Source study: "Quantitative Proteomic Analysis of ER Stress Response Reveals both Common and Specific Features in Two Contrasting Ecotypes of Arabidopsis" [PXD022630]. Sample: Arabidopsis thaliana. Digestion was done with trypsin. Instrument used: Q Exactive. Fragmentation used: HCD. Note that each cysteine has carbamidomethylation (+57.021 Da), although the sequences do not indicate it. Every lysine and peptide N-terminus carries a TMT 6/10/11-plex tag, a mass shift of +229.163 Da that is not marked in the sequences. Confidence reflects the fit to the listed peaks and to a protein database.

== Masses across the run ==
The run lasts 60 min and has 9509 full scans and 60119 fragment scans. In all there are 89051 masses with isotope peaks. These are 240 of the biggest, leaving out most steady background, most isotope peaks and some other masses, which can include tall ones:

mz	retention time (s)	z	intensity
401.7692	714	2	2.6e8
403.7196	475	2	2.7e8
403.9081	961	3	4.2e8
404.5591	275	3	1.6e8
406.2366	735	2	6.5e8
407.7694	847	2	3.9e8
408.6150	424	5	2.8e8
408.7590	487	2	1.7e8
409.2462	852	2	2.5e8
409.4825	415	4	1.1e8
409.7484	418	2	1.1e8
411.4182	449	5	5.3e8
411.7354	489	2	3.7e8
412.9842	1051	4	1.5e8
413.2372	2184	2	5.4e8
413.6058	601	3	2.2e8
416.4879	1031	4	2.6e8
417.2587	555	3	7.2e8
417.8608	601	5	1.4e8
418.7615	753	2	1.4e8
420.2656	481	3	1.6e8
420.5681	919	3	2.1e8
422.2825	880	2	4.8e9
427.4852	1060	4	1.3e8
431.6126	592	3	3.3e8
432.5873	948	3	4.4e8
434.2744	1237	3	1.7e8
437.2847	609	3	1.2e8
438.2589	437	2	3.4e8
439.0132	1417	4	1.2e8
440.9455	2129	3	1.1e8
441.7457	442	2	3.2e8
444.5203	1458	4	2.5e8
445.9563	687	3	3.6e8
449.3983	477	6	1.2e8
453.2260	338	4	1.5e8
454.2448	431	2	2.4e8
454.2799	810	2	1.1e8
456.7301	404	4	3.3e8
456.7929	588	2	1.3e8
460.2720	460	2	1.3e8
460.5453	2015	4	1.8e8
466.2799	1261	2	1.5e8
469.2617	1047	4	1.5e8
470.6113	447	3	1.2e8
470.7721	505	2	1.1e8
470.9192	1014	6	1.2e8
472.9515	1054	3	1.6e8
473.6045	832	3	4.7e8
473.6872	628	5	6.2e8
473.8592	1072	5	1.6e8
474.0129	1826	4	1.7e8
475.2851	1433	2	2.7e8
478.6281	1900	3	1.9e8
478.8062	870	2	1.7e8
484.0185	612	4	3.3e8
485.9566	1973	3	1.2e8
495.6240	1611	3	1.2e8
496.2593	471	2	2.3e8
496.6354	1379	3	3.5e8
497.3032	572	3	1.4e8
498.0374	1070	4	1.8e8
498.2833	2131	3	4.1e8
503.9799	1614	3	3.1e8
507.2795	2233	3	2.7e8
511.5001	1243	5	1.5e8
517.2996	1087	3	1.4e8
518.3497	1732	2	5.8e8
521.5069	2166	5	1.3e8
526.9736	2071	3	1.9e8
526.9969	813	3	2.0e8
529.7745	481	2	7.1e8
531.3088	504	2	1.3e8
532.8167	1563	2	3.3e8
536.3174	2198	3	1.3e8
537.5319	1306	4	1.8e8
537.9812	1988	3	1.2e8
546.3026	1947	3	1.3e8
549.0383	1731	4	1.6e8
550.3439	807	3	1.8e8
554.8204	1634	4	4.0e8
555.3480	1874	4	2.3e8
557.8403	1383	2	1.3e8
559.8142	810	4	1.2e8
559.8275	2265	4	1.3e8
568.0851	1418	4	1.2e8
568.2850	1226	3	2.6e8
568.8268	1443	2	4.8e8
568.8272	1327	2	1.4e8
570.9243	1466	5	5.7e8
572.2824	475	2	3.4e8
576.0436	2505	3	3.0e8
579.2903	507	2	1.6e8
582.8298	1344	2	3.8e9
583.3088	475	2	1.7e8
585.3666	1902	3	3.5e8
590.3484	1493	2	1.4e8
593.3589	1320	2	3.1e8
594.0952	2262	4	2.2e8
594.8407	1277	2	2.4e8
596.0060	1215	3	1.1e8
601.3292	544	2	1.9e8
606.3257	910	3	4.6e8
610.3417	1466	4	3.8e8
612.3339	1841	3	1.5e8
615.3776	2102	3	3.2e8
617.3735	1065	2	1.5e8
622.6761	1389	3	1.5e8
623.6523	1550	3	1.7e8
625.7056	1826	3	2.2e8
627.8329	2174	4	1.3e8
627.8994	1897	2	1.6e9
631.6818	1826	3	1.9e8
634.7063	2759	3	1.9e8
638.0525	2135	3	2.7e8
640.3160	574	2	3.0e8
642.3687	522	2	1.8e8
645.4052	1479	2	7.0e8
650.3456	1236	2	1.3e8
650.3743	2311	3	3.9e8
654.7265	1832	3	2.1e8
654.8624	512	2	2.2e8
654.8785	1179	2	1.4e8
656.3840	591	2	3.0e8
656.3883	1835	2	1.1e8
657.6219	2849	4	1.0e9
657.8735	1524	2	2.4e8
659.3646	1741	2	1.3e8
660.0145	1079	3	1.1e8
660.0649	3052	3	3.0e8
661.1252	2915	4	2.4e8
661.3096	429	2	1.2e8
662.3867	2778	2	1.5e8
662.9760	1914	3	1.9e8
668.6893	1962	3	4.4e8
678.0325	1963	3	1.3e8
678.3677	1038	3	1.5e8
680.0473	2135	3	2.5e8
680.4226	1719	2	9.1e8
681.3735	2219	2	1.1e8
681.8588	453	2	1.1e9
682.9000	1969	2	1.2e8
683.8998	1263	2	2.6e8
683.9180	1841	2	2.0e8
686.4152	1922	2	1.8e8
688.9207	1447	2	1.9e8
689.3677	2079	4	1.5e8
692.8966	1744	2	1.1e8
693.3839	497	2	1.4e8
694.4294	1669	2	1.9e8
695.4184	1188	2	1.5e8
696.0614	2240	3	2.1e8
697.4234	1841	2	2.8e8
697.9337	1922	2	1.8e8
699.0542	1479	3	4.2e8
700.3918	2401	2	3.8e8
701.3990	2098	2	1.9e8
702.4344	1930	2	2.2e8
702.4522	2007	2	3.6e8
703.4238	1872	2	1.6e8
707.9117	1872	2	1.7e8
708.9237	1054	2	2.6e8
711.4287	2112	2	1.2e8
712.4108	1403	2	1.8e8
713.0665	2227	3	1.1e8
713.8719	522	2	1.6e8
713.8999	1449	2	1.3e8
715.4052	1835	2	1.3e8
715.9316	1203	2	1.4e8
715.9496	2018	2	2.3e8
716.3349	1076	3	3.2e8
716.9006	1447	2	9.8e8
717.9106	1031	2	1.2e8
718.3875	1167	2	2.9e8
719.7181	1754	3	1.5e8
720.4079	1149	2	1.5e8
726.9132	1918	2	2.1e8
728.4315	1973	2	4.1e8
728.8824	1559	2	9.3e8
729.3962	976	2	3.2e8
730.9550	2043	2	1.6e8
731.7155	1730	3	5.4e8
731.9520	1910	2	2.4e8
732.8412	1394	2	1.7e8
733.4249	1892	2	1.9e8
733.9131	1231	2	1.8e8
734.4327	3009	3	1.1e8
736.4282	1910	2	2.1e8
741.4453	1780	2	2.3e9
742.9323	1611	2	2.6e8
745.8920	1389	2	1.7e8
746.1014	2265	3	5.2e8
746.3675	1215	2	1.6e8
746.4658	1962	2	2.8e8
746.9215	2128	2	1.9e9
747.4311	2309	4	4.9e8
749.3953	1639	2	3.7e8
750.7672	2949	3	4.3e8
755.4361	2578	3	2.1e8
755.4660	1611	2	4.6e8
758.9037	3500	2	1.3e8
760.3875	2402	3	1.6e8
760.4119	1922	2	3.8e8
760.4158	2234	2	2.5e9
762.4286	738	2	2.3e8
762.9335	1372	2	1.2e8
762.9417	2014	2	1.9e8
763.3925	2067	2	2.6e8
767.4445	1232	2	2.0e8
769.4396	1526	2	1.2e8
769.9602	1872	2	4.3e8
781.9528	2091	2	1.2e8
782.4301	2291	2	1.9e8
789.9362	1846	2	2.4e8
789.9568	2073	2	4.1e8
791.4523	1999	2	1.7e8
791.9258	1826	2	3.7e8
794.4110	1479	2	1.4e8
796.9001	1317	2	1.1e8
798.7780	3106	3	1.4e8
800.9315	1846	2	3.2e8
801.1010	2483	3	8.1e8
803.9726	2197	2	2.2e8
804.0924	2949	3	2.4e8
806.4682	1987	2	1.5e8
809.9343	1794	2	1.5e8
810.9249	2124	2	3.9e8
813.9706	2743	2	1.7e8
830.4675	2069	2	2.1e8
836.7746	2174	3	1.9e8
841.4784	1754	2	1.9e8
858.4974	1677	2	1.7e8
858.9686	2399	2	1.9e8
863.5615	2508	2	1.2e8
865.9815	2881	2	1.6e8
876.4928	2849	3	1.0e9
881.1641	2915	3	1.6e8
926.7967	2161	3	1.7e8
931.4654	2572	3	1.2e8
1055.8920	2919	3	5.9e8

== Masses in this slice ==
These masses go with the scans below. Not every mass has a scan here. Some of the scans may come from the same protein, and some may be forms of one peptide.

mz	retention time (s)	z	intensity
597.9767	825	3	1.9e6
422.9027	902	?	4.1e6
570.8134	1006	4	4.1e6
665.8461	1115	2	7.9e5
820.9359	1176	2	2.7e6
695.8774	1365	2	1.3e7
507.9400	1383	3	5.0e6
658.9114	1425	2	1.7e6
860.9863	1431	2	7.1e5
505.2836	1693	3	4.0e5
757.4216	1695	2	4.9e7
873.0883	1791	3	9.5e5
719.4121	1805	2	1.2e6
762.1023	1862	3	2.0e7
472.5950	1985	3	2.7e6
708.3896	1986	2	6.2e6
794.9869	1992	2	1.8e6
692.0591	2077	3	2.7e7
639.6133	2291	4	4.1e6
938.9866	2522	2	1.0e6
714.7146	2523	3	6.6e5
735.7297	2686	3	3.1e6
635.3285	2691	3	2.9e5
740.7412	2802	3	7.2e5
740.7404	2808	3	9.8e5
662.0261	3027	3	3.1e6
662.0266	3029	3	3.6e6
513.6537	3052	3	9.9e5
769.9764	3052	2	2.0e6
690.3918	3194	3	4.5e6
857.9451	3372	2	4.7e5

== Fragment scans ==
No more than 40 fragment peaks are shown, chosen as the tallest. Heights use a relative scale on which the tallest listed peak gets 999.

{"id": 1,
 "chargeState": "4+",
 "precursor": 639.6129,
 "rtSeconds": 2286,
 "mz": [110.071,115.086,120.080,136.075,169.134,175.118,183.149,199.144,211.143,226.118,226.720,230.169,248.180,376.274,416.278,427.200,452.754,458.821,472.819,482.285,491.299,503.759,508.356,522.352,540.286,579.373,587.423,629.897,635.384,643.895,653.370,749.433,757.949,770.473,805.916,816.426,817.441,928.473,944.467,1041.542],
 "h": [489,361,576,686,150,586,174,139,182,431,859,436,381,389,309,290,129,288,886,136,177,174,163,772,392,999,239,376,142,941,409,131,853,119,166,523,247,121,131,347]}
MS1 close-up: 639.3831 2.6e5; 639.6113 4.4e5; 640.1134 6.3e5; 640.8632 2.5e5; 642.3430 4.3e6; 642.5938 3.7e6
Explained peaks: y1 +R (175.118), y3 +HD (427.200), y4 +L (540.286), y5 +L (653.370), y6 +Y (816.426), y8 +PQ (1041.542), b1 +K (587.423), b3^2 +PF (416.278), b4^2 +L (472.819), b5^2 +V (522.352), b6^2 +N (579.373), b7^2 +E (643.895), b9^2 +LD (757.949), b9-NH3^2 (749.433), internal PQ (226.118), imm H (110.071), imm F (120.080), imm Y (136.075), tag ion (230.169), y6 isotope (817.441)
Hits:
1. KPFLVNELDPQYLLHDR [secure]
Source protein: Inositol hexakisphosphate and diphosphoinositol-pentakisphosphate kinase VIP1 (VIP1, F4J8C6) (or a close relative)

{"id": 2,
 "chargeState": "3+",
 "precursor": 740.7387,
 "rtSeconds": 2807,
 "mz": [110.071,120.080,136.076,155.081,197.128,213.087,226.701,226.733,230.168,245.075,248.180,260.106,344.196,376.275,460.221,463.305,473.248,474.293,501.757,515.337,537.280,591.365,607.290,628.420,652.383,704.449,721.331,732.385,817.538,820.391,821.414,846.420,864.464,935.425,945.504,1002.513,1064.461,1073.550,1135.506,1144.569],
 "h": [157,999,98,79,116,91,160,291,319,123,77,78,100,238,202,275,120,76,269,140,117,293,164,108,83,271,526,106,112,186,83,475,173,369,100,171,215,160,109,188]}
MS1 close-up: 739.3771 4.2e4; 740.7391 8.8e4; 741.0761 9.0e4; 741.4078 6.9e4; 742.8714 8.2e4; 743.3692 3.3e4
Explained peaks: y1 +K (376.275), y2 +S (463.305), y3 +Q (591.365), y4 +L (704.449), y5 +L (817.538), b2 +LM (474.293), b4 +EE (732.385), b5 +N (846.420), b6 +V (945.504), b7 +G (1002.513), b8 +A (1073.550), b9 +A (1144.569), tag ion (230.168)
Hits:
1. LMEENVGAAMQLLQSK [secure]
Source protein: Transcription factor UNE12 (UNE12, O22768) (or a close relative)

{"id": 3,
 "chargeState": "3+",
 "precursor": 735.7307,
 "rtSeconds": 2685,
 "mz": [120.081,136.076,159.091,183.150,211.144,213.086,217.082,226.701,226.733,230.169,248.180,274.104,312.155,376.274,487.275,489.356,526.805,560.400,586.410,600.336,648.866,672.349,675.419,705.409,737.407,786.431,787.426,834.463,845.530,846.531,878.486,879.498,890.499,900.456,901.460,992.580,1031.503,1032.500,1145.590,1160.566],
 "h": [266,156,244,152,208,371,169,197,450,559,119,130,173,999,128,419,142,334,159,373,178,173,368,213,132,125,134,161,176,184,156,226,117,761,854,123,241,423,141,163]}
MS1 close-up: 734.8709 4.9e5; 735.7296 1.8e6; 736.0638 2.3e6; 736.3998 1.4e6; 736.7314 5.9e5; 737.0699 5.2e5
Explained peaks: y1 +K (376.274), y2 +L (489.356), y3 +A (560.400), y4 +D (675.419), y6 +GL (845.530), b2 +QE (487.275), b4 +QG (672.349), b6 +LD (900.456), b7 +M (1031.503), y13-NH3^2 (787.426), internal SEG (274.104), tag ion (230.169), y6 isotope (846.531), b6 isotope (901.460)
Hits:
1. QEQGLDMISEGLDALK [secure]
Source protein: Syntaxin-71 (SYP71, Q9SF29)

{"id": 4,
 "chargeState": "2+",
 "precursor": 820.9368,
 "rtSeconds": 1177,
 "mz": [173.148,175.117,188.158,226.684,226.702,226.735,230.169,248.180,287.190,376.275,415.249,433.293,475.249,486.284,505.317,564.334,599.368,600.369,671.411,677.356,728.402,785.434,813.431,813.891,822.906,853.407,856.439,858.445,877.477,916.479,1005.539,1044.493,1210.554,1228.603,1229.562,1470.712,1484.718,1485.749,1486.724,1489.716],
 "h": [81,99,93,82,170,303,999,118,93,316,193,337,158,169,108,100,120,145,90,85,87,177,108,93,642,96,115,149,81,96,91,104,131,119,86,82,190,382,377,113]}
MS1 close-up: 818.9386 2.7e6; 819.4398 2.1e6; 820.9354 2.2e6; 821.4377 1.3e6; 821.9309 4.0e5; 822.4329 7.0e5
Explained peaks: y1 +K (376.275), y3 +GM (564.334), y5 +EY (856.439), b1 +G (287.190), b2 +Q (415.249), b3 +A (486.284), b4 +L (599.368), b6 +AD (785.434), tag ion (230.169)
Hits:
1. GQALADEYGMK [secure]
Source protein: Ras-related protein RABE1a (RABE1A, O24466)

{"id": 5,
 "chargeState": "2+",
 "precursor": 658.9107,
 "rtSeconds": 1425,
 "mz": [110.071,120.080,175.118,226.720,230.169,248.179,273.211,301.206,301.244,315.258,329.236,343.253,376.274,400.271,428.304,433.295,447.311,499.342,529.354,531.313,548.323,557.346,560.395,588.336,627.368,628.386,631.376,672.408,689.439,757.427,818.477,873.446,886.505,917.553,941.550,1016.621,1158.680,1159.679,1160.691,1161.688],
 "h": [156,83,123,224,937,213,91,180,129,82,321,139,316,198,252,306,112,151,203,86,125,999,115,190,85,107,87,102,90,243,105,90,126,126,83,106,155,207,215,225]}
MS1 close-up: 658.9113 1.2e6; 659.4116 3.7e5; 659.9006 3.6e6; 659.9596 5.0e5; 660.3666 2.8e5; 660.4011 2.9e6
Explained peaks: y1 +K (376.274), y2 +A (447.311), y3 +L (560.395), y4 +E (689.439), y5 +E (818.477), y6 +V (917.553), y7 +V (1016.621), b1 +A (301.206), b2 +V (400.271), b3 +V (499.342), b4 +E (628.386), b5 +E (757.427), b7 +LA (941.550), y4-NH3 (672.408), a1 (273.211), tag ion (230.169)
Hits:
1. AVVEELAK [secure]
Source protein: Tropinone reductase homolog At5g06060 (At5g06060, Q9LHT0)

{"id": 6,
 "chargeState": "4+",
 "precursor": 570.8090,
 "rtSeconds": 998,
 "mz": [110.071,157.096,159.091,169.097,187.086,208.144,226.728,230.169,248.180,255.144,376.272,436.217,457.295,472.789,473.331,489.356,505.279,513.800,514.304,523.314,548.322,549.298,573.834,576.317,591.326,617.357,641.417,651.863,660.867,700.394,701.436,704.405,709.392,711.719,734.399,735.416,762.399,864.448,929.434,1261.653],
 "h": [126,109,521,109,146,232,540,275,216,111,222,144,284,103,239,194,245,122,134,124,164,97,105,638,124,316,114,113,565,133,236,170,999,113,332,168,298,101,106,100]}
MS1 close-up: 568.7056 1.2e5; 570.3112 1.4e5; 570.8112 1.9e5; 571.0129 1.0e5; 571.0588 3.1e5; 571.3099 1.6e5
Explained peaks: y1 +K (376.272), y2 +I (489.356), y4 +PD (701.436), y6^2 +SR (472.789), y7^2 +T (523.314), y8^2 +T (573.834), y9^2 +S (617.357), y10^2 +S (660.867), y11^2 +P (709.392), b3 +STS (505.279), b4 +A (576.317), b5 +W (762.399), y7-H2O^2 (514.304), y10-H2O^2 (651.863), y11-H2O^2 (700.394), a4 (548.322), a5 (734.399), imm W (159.091), tag ion (230.169)
Hits:
1. STSAWTPSSTTSRPDIK [secure]
Source protein: Syntaxin-71 (SYP71, Q9SF29)

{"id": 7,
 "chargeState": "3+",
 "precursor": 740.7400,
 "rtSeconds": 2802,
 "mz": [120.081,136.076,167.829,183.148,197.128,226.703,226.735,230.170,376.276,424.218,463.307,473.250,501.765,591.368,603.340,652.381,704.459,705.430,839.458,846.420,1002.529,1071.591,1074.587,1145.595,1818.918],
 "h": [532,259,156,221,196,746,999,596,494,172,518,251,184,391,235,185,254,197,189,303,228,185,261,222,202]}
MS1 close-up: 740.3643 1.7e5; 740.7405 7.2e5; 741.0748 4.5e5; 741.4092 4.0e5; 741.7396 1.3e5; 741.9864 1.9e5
Same precursor as scan 2 and at about the same time. Recurring here: that scan's b5, b7, y1, y2, y3 and y4.
Explained peaks: y1 +K (376.276), y2 +S (463.307), y3 +Q (591.368), y4 +L (704.459), b3 +LME (603.340), b5 +EN (846.420), b7 +VG (1002.529), tag ion (230.170)
Hits:
1. LMEENVGAAMQLLQSK [probable]
Source protein: Transcription factor UNE12 (UNE12, O22768) (or a close relative)

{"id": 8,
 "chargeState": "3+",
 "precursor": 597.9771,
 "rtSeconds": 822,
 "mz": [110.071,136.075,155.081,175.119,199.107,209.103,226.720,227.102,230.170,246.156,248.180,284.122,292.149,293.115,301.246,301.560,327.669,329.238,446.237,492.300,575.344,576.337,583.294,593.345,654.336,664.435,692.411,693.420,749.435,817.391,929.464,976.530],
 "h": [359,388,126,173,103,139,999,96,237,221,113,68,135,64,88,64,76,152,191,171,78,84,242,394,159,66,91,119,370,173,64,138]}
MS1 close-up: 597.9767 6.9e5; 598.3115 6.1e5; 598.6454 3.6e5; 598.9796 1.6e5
Explained peaks: y1 +R (175.119), y2 +A (246.156), y4 +AE (446.237), y5 +H (583.294), y5^2 (292.149), y6 +A (654.336), y6^2 (327.669), y7 +Y (817.391), b1 +V (329.238), b2 +Y (492.300), b3 +T (593.345), b4 +V (692.411), b5 +G (749.435), b3-H2O (575.344), a1 (301.246), internal GP (155.081), internal PE-CO (199.107), internal AH (209.103), internal PE (227.102), internal GPE (284.122), internal EY (293.115), imm H (110.071), imm Y (136.075), tag ion (230.170)
Hits:
1. VYTVGPEYAHAEAR [secure]
Source protein: Inositol hexakisphosphate and diphosphoinositol-pentakisphosphate kinase VIP1 (VIP1, F4J8C6) (or a close relative)

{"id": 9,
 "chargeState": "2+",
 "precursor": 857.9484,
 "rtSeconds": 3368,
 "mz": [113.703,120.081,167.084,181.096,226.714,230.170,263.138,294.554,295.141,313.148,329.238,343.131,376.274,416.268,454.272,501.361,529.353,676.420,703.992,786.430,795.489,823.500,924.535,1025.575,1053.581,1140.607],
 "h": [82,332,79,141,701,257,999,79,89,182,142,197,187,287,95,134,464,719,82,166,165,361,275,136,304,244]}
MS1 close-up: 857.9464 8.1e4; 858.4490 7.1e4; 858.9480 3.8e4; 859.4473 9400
Explained peaks: y2 +PF (263.138), b1 +V (329.238), b2 +S (416.268), b3 +L (529.353), b4 +F (676.420), b6 +FT (924.535), b7 +E (1053.581), b8 +S (1140.607), a3 (501.361), a7 (1025.575), internal FF (295.141), internal PTN (313.148), imm F (120.081), tag ion (230.170)
Hits:
1. VSLFFTESPTNPF [secure]
Source protein: Cystathionine gamma-synthase 1, chloroplastic (CGS1, P55217) (or a close relative)

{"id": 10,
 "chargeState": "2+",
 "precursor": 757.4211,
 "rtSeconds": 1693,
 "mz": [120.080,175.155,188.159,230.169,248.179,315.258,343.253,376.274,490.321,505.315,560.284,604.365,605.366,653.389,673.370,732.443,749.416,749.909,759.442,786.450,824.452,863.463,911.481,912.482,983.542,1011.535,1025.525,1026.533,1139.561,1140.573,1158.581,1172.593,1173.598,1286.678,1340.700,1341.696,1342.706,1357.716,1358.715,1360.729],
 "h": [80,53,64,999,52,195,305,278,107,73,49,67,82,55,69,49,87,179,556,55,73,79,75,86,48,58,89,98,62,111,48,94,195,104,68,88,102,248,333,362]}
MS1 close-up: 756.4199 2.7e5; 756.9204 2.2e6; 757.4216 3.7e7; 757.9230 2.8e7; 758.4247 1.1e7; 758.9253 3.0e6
Explained peaks: y1 +K (376.274), y2 +E (505.315), b1 +L (343.253), b2 +F (490.321), b3 +N (604.365), a1 (315.258), imm F (120.080), tag ion (230.169)
Hits:
1. LFNSGNFEK [secure]
Source protein: Myrosinase 1 (TGG1, P37702)

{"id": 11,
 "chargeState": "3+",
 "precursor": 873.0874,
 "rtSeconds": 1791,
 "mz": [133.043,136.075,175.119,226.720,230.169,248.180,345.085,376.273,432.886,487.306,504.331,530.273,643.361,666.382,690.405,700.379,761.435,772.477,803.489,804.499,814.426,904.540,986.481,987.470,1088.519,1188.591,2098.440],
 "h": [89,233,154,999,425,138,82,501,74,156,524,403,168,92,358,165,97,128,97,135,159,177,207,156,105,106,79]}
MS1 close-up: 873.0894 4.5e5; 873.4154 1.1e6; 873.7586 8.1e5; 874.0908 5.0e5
Explained peaks: y1 +K (376.273), y2 +Q (504.331), y3 +W (690.405), y4 +L (803.489), y5 +T (904.540), b4 (530.273), b5 +L (643.361), b6 +G (700.379), b7 +N (814.426), b9 +GD (986.481), b11 +TT (1188.591), y2-NH3 (487.306), imm C(cam) (133.043), imm Y (136.075), tag ion (230.169), b9 isotope (987.470)
Hits:
1. GGADLGNGDTTCDSYTLWQK [secure]
Source protein: Myrosinase 1 (TGG1, P37702)

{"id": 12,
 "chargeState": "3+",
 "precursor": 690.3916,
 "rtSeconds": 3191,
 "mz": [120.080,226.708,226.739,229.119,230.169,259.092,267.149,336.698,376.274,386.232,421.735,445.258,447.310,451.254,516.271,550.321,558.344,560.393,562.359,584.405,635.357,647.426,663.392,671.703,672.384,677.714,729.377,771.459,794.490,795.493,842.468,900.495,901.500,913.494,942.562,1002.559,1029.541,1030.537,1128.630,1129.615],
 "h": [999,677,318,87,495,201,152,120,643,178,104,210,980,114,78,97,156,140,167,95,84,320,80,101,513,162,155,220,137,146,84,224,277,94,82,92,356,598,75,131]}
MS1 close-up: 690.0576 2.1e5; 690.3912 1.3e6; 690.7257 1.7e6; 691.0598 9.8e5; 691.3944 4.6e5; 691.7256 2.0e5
Explained peaks: y1 +K (376.274), y2 +A (447.310), y3 +I (560.393), y4 +S (647.426), y5 +F (794.490), b2 +TN (445.258), b3 +L (558.344), b4 +N (672.384), b5 +V (771.459), b6 +E (900.495), b7 +E (1029.541), internal VE (229.119), internal EE (259.092), imm F (120.080), tag ion (230.169)
Hits:
1. TNLNVEEVFFSIAK [secure]
Source protein: Ras-related protein RABE1a (RABE1A, O24466)

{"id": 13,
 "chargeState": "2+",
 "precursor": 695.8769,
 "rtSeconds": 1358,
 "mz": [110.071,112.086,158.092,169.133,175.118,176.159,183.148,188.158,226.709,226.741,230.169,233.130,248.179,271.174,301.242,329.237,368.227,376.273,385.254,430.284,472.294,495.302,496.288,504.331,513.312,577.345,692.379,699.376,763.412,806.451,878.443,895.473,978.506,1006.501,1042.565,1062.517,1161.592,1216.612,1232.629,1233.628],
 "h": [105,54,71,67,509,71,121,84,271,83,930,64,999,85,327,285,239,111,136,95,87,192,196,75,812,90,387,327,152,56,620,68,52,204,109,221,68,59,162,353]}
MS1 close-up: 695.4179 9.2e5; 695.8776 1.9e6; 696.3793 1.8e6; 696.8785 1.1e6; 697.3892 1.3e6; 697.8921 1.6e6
Explained peaks: y1 +R (175.118), y3 +PL (385.254), y4 +Q (513.312), y6 +AD (699.376), y9 +TFD (1062.517), b1 +V (329.237), b2 +T (430.284), b4 +FD (692.379), b5 +A (763.412), b6 +D (878.443), b7 +Q (1006.501), y1-NH3 (158.092), y2-NH3 (271.174), y3-NH3 (368.227), y4-H2O (495.302), y4-NH3 (496.288), a1 (301.242), a7 (978.506), imm R-NH3 (112.086), tag ion (230.169)
Hits:
1. VTFDADQPLR [secure]
Source protein: AT5g01210/F7J8_190 (At5g01210, Q9LFB5)

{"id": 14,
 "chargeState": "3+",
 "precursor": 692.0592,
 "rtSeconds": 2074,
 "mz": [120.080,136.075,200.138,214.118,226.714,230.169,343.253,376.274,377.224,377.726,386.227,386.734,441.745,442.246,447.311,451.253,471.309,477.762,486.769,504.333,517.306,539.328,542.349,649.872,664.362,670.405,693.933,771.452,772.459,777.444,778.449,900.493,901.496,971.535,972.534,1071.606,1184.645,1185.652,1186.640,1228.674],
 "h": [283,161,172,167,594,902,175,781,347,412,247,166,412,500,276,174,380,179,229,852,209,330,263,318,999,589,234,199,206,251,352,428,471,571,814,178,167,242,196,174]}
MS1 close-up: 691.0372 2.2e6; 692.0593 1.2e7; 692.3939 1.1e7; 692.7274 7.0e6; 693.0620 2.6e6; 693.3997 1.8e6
Explained peaks: y1 +K (376.274), y2 +A (447.311), y3 +G (504.333), y4 +C (664.362), y5 +L (777.444), b1 +L (343.253), b2 +Q (471.309), b3 +A (542.349), b4 +Q (670.405), b5 +T (771.452), b6 +E (900.493), b7 +A (971.535), b9 +VN (1184.645), internal VN (214.118), tag ion (230.169), b6 isotope (901.496), b9 isotope (1185.652), b9 2nd isotope (1186.640)
Hits:
1. LQAQTEAVNLLCGAK [secure]
Source protein: 26S proteasome non-ATPase regulatory subunit 4 homolog (RPN10, P55034)

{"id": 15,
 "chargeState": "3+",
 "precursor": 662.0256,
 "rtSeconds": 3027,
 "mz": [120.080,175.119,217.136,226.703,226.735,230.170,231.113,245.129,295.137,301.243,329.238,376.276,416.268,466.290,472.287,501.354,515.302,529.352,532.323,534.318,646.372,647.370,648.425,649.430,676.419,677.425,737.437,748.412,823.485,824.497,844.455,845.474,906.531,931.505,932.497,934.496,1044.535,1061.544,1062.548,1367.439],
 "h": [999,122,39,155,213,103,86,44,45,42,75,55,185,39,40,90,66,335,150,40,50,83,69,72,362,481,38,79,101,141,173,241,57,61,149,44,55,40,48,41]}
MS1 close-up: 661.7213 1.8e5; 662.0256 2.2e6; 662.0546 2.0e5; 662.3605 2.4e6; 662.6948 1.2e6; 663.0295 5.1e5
Compared with scan 9, the neutral mass is about 269.17 Da heavier. Recurring here: that scan's b1, b2, b3 and b4. Shifted by that mass: scan 9's y2 to 532.323 (y4 here).
Explained peaks: y1 +R (175.119), y4 +PFL (532.323), y5 +N (646.372), y7 +PT (844.455), y8 +S (931.505), b1 +V (329.238), b2 +S (416.268), b3 +L (529.352), b4 +F (676.419), b5 +F (823.485), y4-NH3 (515.302), b6-H2O (906.531), a1 (301.243), a3 (501.354), a4 (648.425), internal PF-CO (217.136), internal PF (245.129), imm F (120.080), tag ion (230.170)
Hits:
1. VSLFFTESPTNPFLR [secure]
Source protein: Cystathionine gamma-synthase 1, chloroplastic (CGS1, P55217) (or a close relative)

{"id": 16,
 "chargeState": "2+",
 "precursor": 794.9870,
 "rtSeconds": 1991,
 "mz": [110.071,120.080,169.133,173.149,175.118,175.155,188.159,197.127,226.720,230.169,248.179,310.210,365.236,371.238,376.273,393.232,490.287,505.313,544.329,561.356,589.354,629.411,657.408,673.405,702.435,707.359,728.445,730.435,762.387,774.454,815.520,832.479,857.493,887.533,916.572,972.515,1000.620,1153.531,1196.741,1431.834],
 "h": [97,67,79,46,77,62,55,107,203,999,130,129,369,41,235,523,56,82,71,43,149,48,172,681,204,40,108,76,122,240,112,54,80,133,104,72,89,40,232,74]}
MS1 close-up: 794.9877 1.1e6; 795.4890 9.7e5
Explained peaks: y1 +K (376.273), y2 +E (505.313), y4 +PA (673.405), y5 +T (774.454), y6 +L (887.533), y7 +L (1000.620), y9 +PV (1196.741), b1 +Y (393.232), b2 +P (490.287), b3 +V (589.354), b4 +L (702.435), b5 +L (815.520), b6 +T (916.572), a1 (365.236), a3 (561.356), internal PV-CO (169.133), internal PV (197.127), internal PVL (310.210), tag ion (230.169)
Hits:
1. YPVLLTPAEK [secure]
Source protein: Inositol hexakisphosphate and diphosphoinositol-pentakisphosphate kinase VIP1 (VIP1, F4J8C6) (or a close relative)

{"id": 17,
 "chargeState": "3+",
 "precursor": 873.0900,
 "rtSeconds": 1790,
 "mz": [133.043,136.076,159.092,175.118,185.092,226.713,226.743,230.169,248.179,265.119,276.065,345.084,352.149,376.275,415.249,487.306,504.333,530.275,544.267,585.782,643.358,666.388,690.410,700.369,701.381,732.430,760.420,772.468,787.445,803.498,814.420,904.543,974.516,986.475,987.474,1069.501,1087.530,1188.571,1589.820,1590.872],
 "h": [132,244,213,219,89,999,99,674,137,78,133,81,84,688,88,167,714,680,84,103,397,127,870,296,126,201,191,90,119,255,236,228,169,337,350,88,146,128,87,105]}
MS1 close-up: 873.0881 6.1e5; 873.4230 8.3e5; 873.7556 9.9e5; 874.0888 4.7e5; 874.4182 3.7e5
The same precursor as scan 11 and at about the same time. Shared peaks include that scan's b7, b9, b11, y1, y2, y3, y4 and y5.
Explained peaks: y1 +K (376.275), y2 +Q (504.333), y3 +W (690.410), y4 +L (803.498), y5 +T (904.543), b3 +GGA (415.249), b4 +D (530.275), b5 +L (643.358), b7 +GN (814.420), b9 +GD (986.475), b10 +T (1087.530), b11 +T (1188.571), y2-NH3 (487.306), b10-H2O (1069.501), internal YT (265.119), internal CD (276.065), internal SYT (352.149), imm C(cam) (133.043), imm Y (136.076), imm W (159.092), tag ion (230.169), b9 isotope (987.474)
Hits:
1. GGADLGNGDTTCDSYTLWQK [secure]
Source protein: Myrosinase 1 (TGG1, P37702)

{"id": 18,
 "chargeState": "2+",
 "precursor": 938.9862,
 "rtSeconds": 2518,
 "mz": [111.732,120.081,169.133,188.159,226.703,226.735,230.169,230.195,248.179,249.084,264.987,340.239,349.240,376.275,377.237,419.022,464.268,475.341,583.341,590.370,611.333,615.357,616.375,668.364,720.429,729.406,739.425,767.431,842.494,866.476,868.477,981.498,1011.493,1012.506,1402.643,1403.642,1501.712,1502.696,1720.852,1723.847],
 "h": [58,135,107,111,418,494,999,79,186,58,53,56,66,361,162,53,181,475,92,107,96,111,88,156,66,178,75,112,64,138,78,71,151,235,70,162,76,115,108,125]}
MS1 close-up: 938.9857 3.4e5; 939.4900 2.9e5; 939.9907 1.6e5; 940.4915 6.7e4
Explained peaks: y1 +K (376.275), y2 +V (475.341), y3 +D (590.370), y5 +FE (866.476), y6 +D (981.498), b1 +F (377.237), b2 +S (464.268), b3 +F (611.333), b4 +G (668.364), b5 +V (767.431), b7 +ED (1011.493), b10 +FED (1402.643), b11 +V (1501.712), a1 (349.240), a3 (583.341), a5 (739.425), imm F (120.081), tag ion (230.169), b11 isotope (1502.696)
Hits:
1. FSFGVEDFEDVK [secure]
Source protein: Cystathionine gamma-synthase 1, chloroplastic (CGS1, P55217)

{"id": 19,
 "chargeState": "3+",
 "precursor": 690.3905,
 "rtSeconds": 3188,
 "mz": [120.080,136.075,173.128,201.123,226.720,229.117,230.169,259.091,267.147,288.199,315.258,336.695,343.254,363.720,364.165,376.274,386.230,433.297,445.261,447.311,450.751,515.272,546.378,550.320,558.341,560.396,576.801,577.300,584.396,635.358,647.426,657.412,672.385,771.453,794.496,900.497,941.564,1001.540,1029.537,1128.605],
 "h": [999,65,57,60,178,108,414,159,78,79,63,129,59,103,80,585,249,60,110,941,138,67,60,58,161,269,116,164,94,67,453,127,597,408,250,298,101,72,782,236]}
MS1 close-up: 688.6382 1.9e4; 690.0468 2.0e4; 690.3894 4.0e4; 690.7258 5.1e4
The same precursor as scan 12 and at about the same time. The peaks in common include that scan's b5, b6, b7, y1, y2, y3, y4 and y5.
Explained peaks: y1 +K (376.274), y2 +A (447.311), y3 +I (560.396), y4 +S (647.426), y5 +F (794.496), y6 +F (941.564), b2 +TN (445.261), b3 +L (558.341), b4 +N (672.385), b5 +V (771.453), b6 +E (900.497), b7 +E (1029.537), b8 +V (1128.605), a7 (1001.540), internal SI-CO (173.128), internal SI (201.123), internal VE (229.117), internal EE (259.091), imm F (120.080), tag ion (230.169)
Hits:
1. TNLNVEEVFFSIAK [secure]
Source protein: Ras-related protein RABE1a (RABE1A, O24466)

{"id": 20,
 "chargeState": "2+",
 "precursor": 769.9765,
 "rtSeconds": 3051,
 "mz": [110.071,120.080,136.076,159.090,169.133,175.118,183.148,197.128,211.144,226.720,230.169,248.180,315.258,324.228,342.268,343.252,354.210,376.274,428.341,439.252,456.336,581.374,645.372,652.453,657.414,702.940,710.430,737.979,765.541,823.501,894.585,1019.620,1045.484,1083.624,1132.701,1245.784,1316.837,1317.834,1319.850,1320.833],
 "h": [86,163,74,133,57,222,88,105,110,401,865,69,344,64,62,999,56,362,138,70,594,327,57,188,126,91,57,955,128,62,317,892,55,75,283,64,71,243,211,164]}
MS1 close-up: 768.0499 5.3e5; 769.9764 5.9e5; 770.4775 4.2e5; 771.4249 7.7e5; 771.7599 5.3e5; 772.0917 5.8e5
Explained peaks: y1 +R (175.118), y5 (645.372), y9 (1083.624), b1 +L (343.252), b2 +L (456.336), b4 +PV (652.453), b5 +L (765.541), b6 +E (894.585), y5-CH4SO (581.374), y7-CH4SO (823.501), y9-CH4SO (1019.620), y10-CH4SO (1132.701), a1 (315.258), a2 (428.341), prec-CH4SO^2 (737.979), internal PIL (324.228), internal PVLE (439.252), tag ion (230.169)
Hits:
1. LLPVLEPILM(+15.99)R [secure]
Source protein: Malonyl-CoA decarboxylase family protein (AXX17_At4g06120, A0A178UST6)

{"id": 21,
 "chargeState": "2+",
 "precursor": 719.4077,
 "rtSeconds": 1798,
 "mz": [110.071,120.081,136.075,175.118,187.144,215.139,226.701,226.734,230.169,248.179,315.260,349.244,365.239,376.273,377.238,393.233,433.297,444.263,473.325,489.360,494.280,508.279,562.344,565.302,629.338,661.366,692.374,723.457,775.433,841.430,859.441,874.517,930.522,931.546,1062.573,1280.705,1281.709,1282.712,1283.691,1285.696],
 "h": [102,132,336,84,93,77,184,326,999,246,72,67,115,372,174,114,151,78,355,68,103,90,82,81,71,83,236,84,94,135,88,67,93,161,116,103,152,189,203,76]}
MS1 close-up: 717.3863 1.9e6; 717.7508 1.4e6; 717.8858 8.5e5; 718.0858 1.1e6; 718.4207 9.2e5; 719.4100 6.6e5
Explained peaks: y1 +K (376.273), y2 +G (433.297), y3 +E (562.344), y7 (930.522), b1 +F (377.238), b2 +M (508.279), b3 +G (565.302), b5 +PL (775.433), b8 +TEG (1062.573), a1 (349.244), imm F (120.081), tag ion (230.169)
Hits:
1. FMGPLTEGK [secure]
Source protein: Myrosinase 1 (TGG1, P37702)

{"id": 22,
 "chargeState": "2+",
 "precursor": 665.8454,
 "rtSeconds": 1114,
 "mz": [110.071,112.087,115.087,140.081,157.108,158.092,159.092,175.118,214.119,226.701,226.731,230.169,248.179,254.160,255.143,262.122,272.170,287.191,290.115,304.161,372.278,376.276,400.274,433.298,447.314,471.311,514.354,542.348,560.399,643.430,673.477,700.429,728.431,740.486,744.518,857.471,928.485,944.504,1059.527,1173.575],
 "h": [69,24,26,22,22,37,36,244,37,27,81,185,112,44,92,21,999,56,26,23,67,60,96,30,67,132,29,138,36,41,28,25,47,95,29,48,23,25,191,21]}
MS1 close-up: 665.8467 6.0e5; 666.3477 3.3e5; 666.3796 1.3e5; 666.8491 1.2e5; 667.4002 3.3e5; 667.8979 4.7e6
Explained peaks: y1 +R (175.118), y2 +P (272.170), b1 +G (287.191), b2 +I (400.274), b3 +A (471.311), b4 +A (542.348), b5 +W (728.431), b6 +E (857.471), b7 +S (944.504), b8 +D (1059.527), y1-H2O (157.108), y1-NH3 (158.092), y2-H2O (254.160), y2-NH3 (255.143), a2 (372.278), a4 (514.354), a5 (700.429), imm R-NH3 (112.087), imm W (159.092), tag ion (230.169)
Hits:
1. GIAAWESDPR [secure]
Source protein: AT5g01210/F7J8_190 (At5g01210, Q9LFB5)

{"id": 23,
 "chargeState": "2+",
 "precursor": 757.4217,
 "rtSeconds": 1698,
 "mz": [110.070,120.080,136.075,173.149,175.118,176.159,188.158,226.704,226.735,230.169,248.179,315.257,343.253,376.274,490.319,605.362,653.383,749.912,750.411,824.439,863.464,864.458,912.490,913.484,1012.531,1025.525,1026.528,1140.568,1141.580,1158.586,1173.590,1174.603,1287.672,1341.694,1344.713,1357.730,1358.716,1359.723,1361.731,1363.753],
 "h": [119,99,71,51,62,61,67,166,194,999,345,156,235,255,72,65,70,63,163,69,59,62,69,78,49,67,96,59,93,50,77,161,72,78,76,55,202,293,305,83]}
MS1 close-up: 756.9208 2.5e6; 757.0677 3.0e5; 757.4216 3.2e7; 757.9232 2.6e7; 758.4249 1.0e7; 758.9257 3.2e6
Same precursor as scan 10 and at about the same time. The peaks in common include that scan's b1, b2 and y1.
Explained peaks: y1 +K (376.274), b1 +L (343.253), b2 +F (490.319), a1 (315.257), imm F (120.080), tag ion (230.169)
Hits:
1. LFNSGNFEK [probable]
Source protein: Myrosinase 1 (TGG1, P37702)

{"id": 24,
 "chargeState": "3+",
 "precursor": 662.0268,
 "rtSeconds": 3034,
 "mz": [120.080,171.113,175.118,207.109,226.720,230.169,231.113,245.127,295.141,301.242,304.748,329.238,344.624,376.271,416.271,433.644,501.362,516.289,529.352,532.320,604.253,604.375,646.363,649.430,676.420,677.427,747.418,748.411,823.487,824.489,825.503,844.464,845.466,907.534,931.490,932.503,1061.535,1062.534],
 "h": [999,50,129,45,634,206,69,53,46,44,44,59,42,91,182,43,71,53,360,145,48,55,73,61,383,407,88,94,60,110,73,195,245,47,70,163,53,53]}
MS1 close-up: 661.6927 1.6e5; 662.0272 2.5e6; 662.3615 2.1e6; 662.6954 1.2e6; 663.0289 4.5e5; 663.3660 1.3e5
Same precursor as scan 15 and at about the same time. Shared peaks include that scan's b3, b4, b5, y1, y4, y5, y7 and y8.
Explained peaks: y1 +R (175.118), y4 +PFL (532.320), y5 +N (646.363), y6 +T (747.418), y7 +P (844.464), y8 +S (931.490), b1 +V (329.238), b2 +S (416.271), b3 +L (529.352), b4 +F (676.420), b5 +F (823.487), a1 (301.242), a3 (501.362), internal PF (245.127), internal FF (295.141), imm F (120.080), tag ion (230.169)
Hits:
1. VSLFFTESPTNPFLR [secure]
Source protein: Cystathionine gamma-synthase 1, chloroplastic (CGS1, P55217) (or a close relative)

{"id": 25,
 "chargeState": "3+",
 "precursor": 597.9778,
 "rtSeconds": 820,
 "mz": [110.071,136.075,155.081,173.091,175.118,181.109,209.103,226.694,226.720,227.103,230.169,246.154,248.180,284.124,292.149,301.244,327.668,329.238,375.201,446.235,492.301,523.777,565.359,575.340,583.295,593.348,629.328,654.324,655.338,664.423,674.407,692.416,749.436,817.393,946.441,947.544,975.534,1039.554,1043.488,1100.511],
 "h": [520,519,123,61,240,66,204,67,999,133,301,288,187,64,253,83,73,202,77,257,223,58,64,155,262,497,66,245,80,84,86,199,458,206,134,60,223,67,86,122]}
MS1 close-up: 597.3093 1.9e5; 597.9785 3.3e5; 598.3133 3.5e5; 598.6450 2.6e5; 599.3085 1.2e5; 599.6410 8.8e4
Same precursor as scan 8 and at about the same time. Recurring here: that scan's y1, y2, y4, y5, y5^2, y6, y6^2 and y7.
Explained peaks: y1 +R (175.118), y2 +A (246.154), y3 +E (375.201), y4 +A (446.235), y5 +H (583.295), y5^2 (292.149), y6 +A (654.324), y6^2 (327.668), y7 +Y (817.393), y8 +E (946.441), y9 +P (1043.488), y10 +G (1100.511), b1 +V (329.238), b2 +Y (492.301), b3 +T (593.348), b4 +V (692.416), b5 +G (749.436), b7 +PE (975.534), b3-H2O (575.340), b4-H2O (674.407), a1 (301.244), a3 (565.359), a4 (664.423), a7 (947.544), internal GP (155.081), internal AH-CO (181.109), internal AH (209.103), internal PE (227.103), internal GPE (284.124), imm H (110.071), imm Y (136.075), tag ion (230.169), y6 isotope (655.338)
Hits:
1. VYTVGPEYAHAEAR [secure]
Source protein: Inositol hexakisphosphate and diphosphoinositol-pentakisphosphate kinase VIP1 (VIP1, F4J8C6) (or a close relative)

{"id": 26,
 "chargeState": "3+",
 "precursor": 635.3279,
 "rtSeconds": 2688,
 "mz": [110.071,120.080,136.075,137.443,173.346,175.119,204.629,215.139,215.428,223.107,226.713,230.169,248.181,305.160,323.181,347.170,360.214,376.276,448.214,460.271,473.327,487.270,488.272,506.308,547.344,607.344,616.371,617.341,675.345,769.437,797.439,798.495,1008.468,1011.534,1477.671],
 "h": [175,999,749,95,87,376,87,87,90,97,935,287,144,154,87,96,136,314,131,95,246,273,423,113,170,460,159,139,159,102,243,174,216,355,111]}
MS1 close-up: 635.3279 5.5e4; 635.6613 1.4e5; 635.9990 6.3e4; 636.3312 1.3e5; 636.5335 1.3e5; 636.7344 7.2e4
Explained peaks: y1 +R (175.119), y3 +GD (347.170), y4 +T (448.214), y6 +NI (675.345), y9 +DFA (1008.468), b3 +FGL (547.344), b5 +SY (797.439), b7 +VD (1011.534), b4-H2O (616.371), a5 (769.437), internal IT (215.139), imm F (120.080), imm Y (136.075), tag ion (230.169)
Hits:
1. FGLSYVDFANITGDR [secure]
Source protein: Myrosinase 1 (TGG1, P37702)

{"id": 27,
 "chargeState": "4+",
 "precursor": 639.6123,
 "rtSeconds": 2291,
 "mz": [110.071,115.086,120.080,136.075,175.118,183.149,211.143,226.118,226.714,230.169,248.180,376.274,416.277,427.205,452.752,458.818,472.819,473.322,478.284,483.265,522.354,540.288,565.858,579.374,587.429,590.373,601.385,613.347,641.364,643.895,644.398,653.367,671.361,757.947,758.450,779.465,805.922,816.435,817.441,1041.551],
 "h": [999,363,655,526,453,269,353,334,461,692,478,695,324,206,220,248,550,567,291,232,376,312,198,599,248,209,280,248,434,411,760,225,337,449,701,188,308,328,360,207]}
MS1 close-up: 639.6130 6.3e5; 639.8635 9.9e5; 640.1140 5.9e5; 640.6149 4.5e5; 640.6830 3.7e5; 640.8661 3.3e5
Same precursor as scan 1 and at about the same time. The peaks in common include scan 1's b7^2, b9^2, y1, y3, y4, y5, y6 and y8.
Explained peaks: y1 +R (175.118), y3 +HD (427.205), y4 +L (540.288), y5 +L (653.367), y6 +Y (816.435), y8 +PQ (1041.551), b1 +K (587.429), b3^2 +PF (416.277), b4^2 +L (472.819), b5^2 +V (522.354), b6^2 +N (579.374), b7^2 +E (643.895), b9^2 +LD (757.947), internal PQ (226.118), imm H (110.071), imm F (120.080), imm Y (136.075), tag ion (230.169), b4^2 isotope (473.322), b9^2 isotope (758.450)
Hits:
1. KPFLVNELDPQYLLHDR [secure]
Source protein: Inositol hexakisphosphate and diphosphoinositol-pentakisphosphate kinase VIP1 (VIP1, F4J8C6) (or a close relative)

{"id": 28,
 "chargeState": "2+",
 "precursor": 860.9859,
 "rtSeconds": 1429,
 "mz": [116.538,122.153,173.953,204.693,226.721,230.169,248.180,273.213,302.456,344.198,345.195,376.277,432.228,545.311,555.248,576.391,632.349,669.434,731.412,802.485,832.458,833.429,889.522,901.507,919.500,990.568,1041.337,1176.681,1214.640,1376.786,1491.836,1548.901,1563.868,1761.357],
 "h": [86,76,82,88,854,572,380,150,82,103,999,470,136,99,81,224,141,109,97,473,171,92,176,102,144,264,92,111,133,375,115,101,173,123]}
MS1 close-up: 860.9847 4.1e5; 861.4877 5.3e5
Explained peaks: y1 +K (376.277), y3 +SI (576.391), y5 +PE (802.485), y6 +S (889.522), y7 +T (990.568), y9 +SV (1176.681), y11 +SL (1376.786), b1 +N(+0.98) (345.195), b2 +S (432.228), b3 +L (545.311), b4 +S (632.349), b5 +V (731.412), b6 +T (832.458), b7 +S (919.500), tag ion (230.169)
Hits:
1. N(+0.98)SLSVTSPESIK [secure]
Source protein: Vacuolar-sorting receptor 3 (VSR3, O80977) (or a close relative)

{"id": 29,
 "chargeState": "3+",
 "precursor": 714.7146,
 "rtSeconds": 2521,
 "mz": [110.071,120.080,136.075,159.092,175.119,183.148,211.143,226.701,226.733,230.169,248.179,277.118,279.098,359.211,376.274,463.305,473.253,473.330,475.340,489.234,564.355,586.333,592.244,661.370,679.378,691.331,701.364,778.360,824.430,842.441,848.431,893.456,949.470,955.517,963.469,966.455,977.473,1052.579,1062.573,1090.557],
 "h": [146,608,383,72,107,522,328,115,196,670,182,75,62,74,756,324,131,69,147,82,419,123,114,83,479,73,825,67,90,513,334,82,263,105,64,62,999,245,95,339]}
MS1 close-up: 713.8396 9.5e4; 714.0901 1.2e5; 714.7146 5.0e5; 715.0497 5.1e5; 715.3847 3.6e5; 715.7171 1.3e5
Explained peaks: y1 +K (376.274), y2 +S (463.305), y3 +T (564.355), y4 +D (679.378), y5 +Y (842.441), y6 +L (955.517), y7 +P (1052.579), b1 +E (359.211), b2 +N (473.253), b3 +L (586.333), b4 +D (701.364), b5 +F (848.431), b6 +E (977.473), b7 +L (1090.557), y4-H2O (661.370), y5-H2O (824.430), a6 (949.470), a7 (1062.573), internal LP-CO (183.148), internal LP (211.143), internal FE (277.118), internal YD (279.098), internal PLYD (489.234), imm F (120.080), imm Y (136.075), tag ion (230.169)
Hits:
1. ENLDFELPLYDTSK [secure]
Source protein: Lycopene beta cyclase, chloroplastic (LCY1, Q38933)

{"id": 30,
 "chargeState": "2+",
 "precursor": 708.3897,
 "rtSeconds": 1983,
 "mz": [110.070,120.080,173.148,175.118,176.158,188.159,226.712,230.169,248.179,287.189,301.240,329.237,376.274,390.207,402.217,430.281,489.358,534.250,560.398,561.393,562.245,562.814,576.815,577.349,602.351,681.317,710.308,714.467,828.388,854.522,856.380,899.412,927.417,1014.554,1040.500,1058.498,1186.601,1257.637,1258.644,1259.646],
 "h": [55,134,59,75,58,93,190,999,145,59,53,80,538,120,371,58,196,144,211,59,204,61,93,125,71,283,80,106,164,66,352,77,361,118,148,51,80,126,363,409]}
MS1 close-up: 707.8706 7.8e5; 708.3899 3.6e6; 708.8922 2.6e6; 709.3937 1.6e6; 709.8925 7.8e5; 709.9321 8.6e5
Explained peaks: y1 +K (376.274), y2 +L (489.358), y3 +A (560.398), y5 +FF (854.522), y6 +C (1014.554), b1 +G (287.189), b2 +D (402.217), b3 +C (562.245), b5 +FF (856.380), b6 +A (927.417), b7 +L (1040.500), a3 (534.250), a5 (828.388), a6 (899.412), imm F (120.080), tag ion (230.169), y3 isotope (561.393)
Hits:
1. GDCFFALK [secure]
Source protein: Vacuolar-sorting receptor 3 (VSR3, O80977) (or a close relative)

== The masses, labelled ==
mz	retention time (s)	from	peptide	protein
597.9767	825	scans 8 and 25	VYTVGPEYAHAEAR	VIP1 (or a close relative)
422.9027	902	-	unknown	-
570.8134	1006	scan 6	STSAWTPSSTTSRPDIK	SYP71
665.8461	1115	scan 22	GIAAWESDPR	AT5g01210/F7J8_190 (Q9LFB5)
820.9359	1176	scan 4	GQALADEYGMK	RABE1A
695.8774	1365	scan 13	VTFDADQPLR	AT5g01210/F7J8_190 (Q9LFB5)
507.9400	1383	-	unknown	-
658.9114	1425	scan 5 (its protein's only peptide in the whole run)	AVVEELAK	At5g06060 (rests on one peptide)
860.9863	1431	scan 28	N(+0.98)SLSVTSPESIK	VSR3 (or a close relative)
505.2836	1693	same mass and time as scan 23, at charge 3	LFNSGNFEK	TGG1
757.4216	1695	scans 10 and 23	LFNSGNFEK	TGG1
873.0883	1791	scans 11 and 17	GGADLGNGDTTCDSYTLWQK	TGG1
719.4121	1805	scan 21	FMGPLTEGK	TGG1
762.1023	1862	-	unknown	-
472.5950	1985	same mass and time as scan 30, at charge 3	GDCFFALK	VSR3 (or a close relative)
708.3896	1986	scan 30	GDCFFALK	VSR3 (or a close relative)
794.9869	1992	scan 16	YPVLLTPAEK	VIP1 (or a close relative)
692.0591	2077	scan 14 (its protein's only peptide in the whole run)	LQAQTEAVNLLCGAK	RPN10 (rests on one peptide)
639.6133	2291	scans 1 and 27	KPFLVNELDPQYLLHDR	VIP1 (or a close relative)
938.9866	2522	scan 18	FSFGVEDFEDVK	CGS1
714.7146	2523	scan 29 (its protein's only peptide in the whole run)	ENLDFELPLYDTSK	LCY1 (rests on one peptide)
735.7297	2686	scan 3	QEQGLDMISEGLDALK	SYP71
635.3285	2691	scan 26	FGLSYVDFANITGDR	TGG1
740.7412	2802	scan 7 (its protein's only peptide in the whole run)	LMEENVGAAMQLLQSK	UNE12 (or a close relative) (rests on one peptide)
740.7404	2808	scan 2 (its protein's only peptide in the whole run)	LMEENVGAAMQLLQSK	UNE12 (or a close relative) (rests on one peptide)
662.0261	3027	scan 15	VSLFFTESPTNPFLR	CGS1 (or a close relative)
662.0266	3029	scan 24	VSLFFTESPTNPFLR	CGS1 (or a close relative)
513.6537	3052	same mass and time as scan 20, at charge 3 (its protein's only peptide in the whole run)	LLPVLEPILM(+15.99)R	Malonyl-CoA decarboxylase family protein (A0A178UST6) (rests on one peptide)
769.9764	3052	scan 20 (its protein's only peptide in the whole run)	LLPVLEPILM(+15.99)R	Malonyl-CoA decarboxylase family protein (A0A178UST6) (rests on one peptide)
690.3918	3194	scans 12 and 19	TNLNVEEVFFSIAK	RABE1A
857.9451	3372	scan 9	VSLFFTESPTNPF	CGS1 (or a close relative)

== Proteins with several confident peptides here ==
- Scans 1, 8, 16, 25 and 27: 3 peptides of Inositol hexakisphosphate and diphosphoinositol-pentakisphosphate kinase VIP1 (VIP1, F4J8C6). These scans cover residues 88-104, 220-233 and 253-262 of its 1050 residues. Each could also come from a close relative.
- Scans 3 and 6: 2 peptides of Syntaxin-71 (SYP71, Q9SF29). These scans cover residues 130-146 and 178-193 of its 266 residues.
- Scans 4, 12 and 19: 2 peptides of Ras-related protein RABE1a (RABE1A, O24466). These scans cover residues 144-154 and 162-175 of its 216 residues.
- Scans 9, 15, 18 and 24: 3 peptides of Cystathionine gamma-synthase 1, chloroplastic (CGS1, P55217). These scans cover residues 319-333 and 542-553 of its 563 residues. 2 of the peptides could also come from a close relative.
- Scans 10, 11, 17, 21, 23 and 26: 4 peptides of Myrosinase 1 (TGG1, P37702). These scans cover residues 37-45, 80-99, 304-312 and 484-498 of its 541 residues.
- Scans 13 and 22: 2 peptides of AT5g01210/F7J8_190 (At5g01210, Q9LFB5). These scans cover residues 214-223 and 376-385 of its 475 residues.
- Scans 28 and 30: 2 peptides of Vacuolar-sorting receptor 3 (VSR3, O80977). These scans cover residues 31-42 and 101-108 of its 628 residues. Each could also come from a close relative.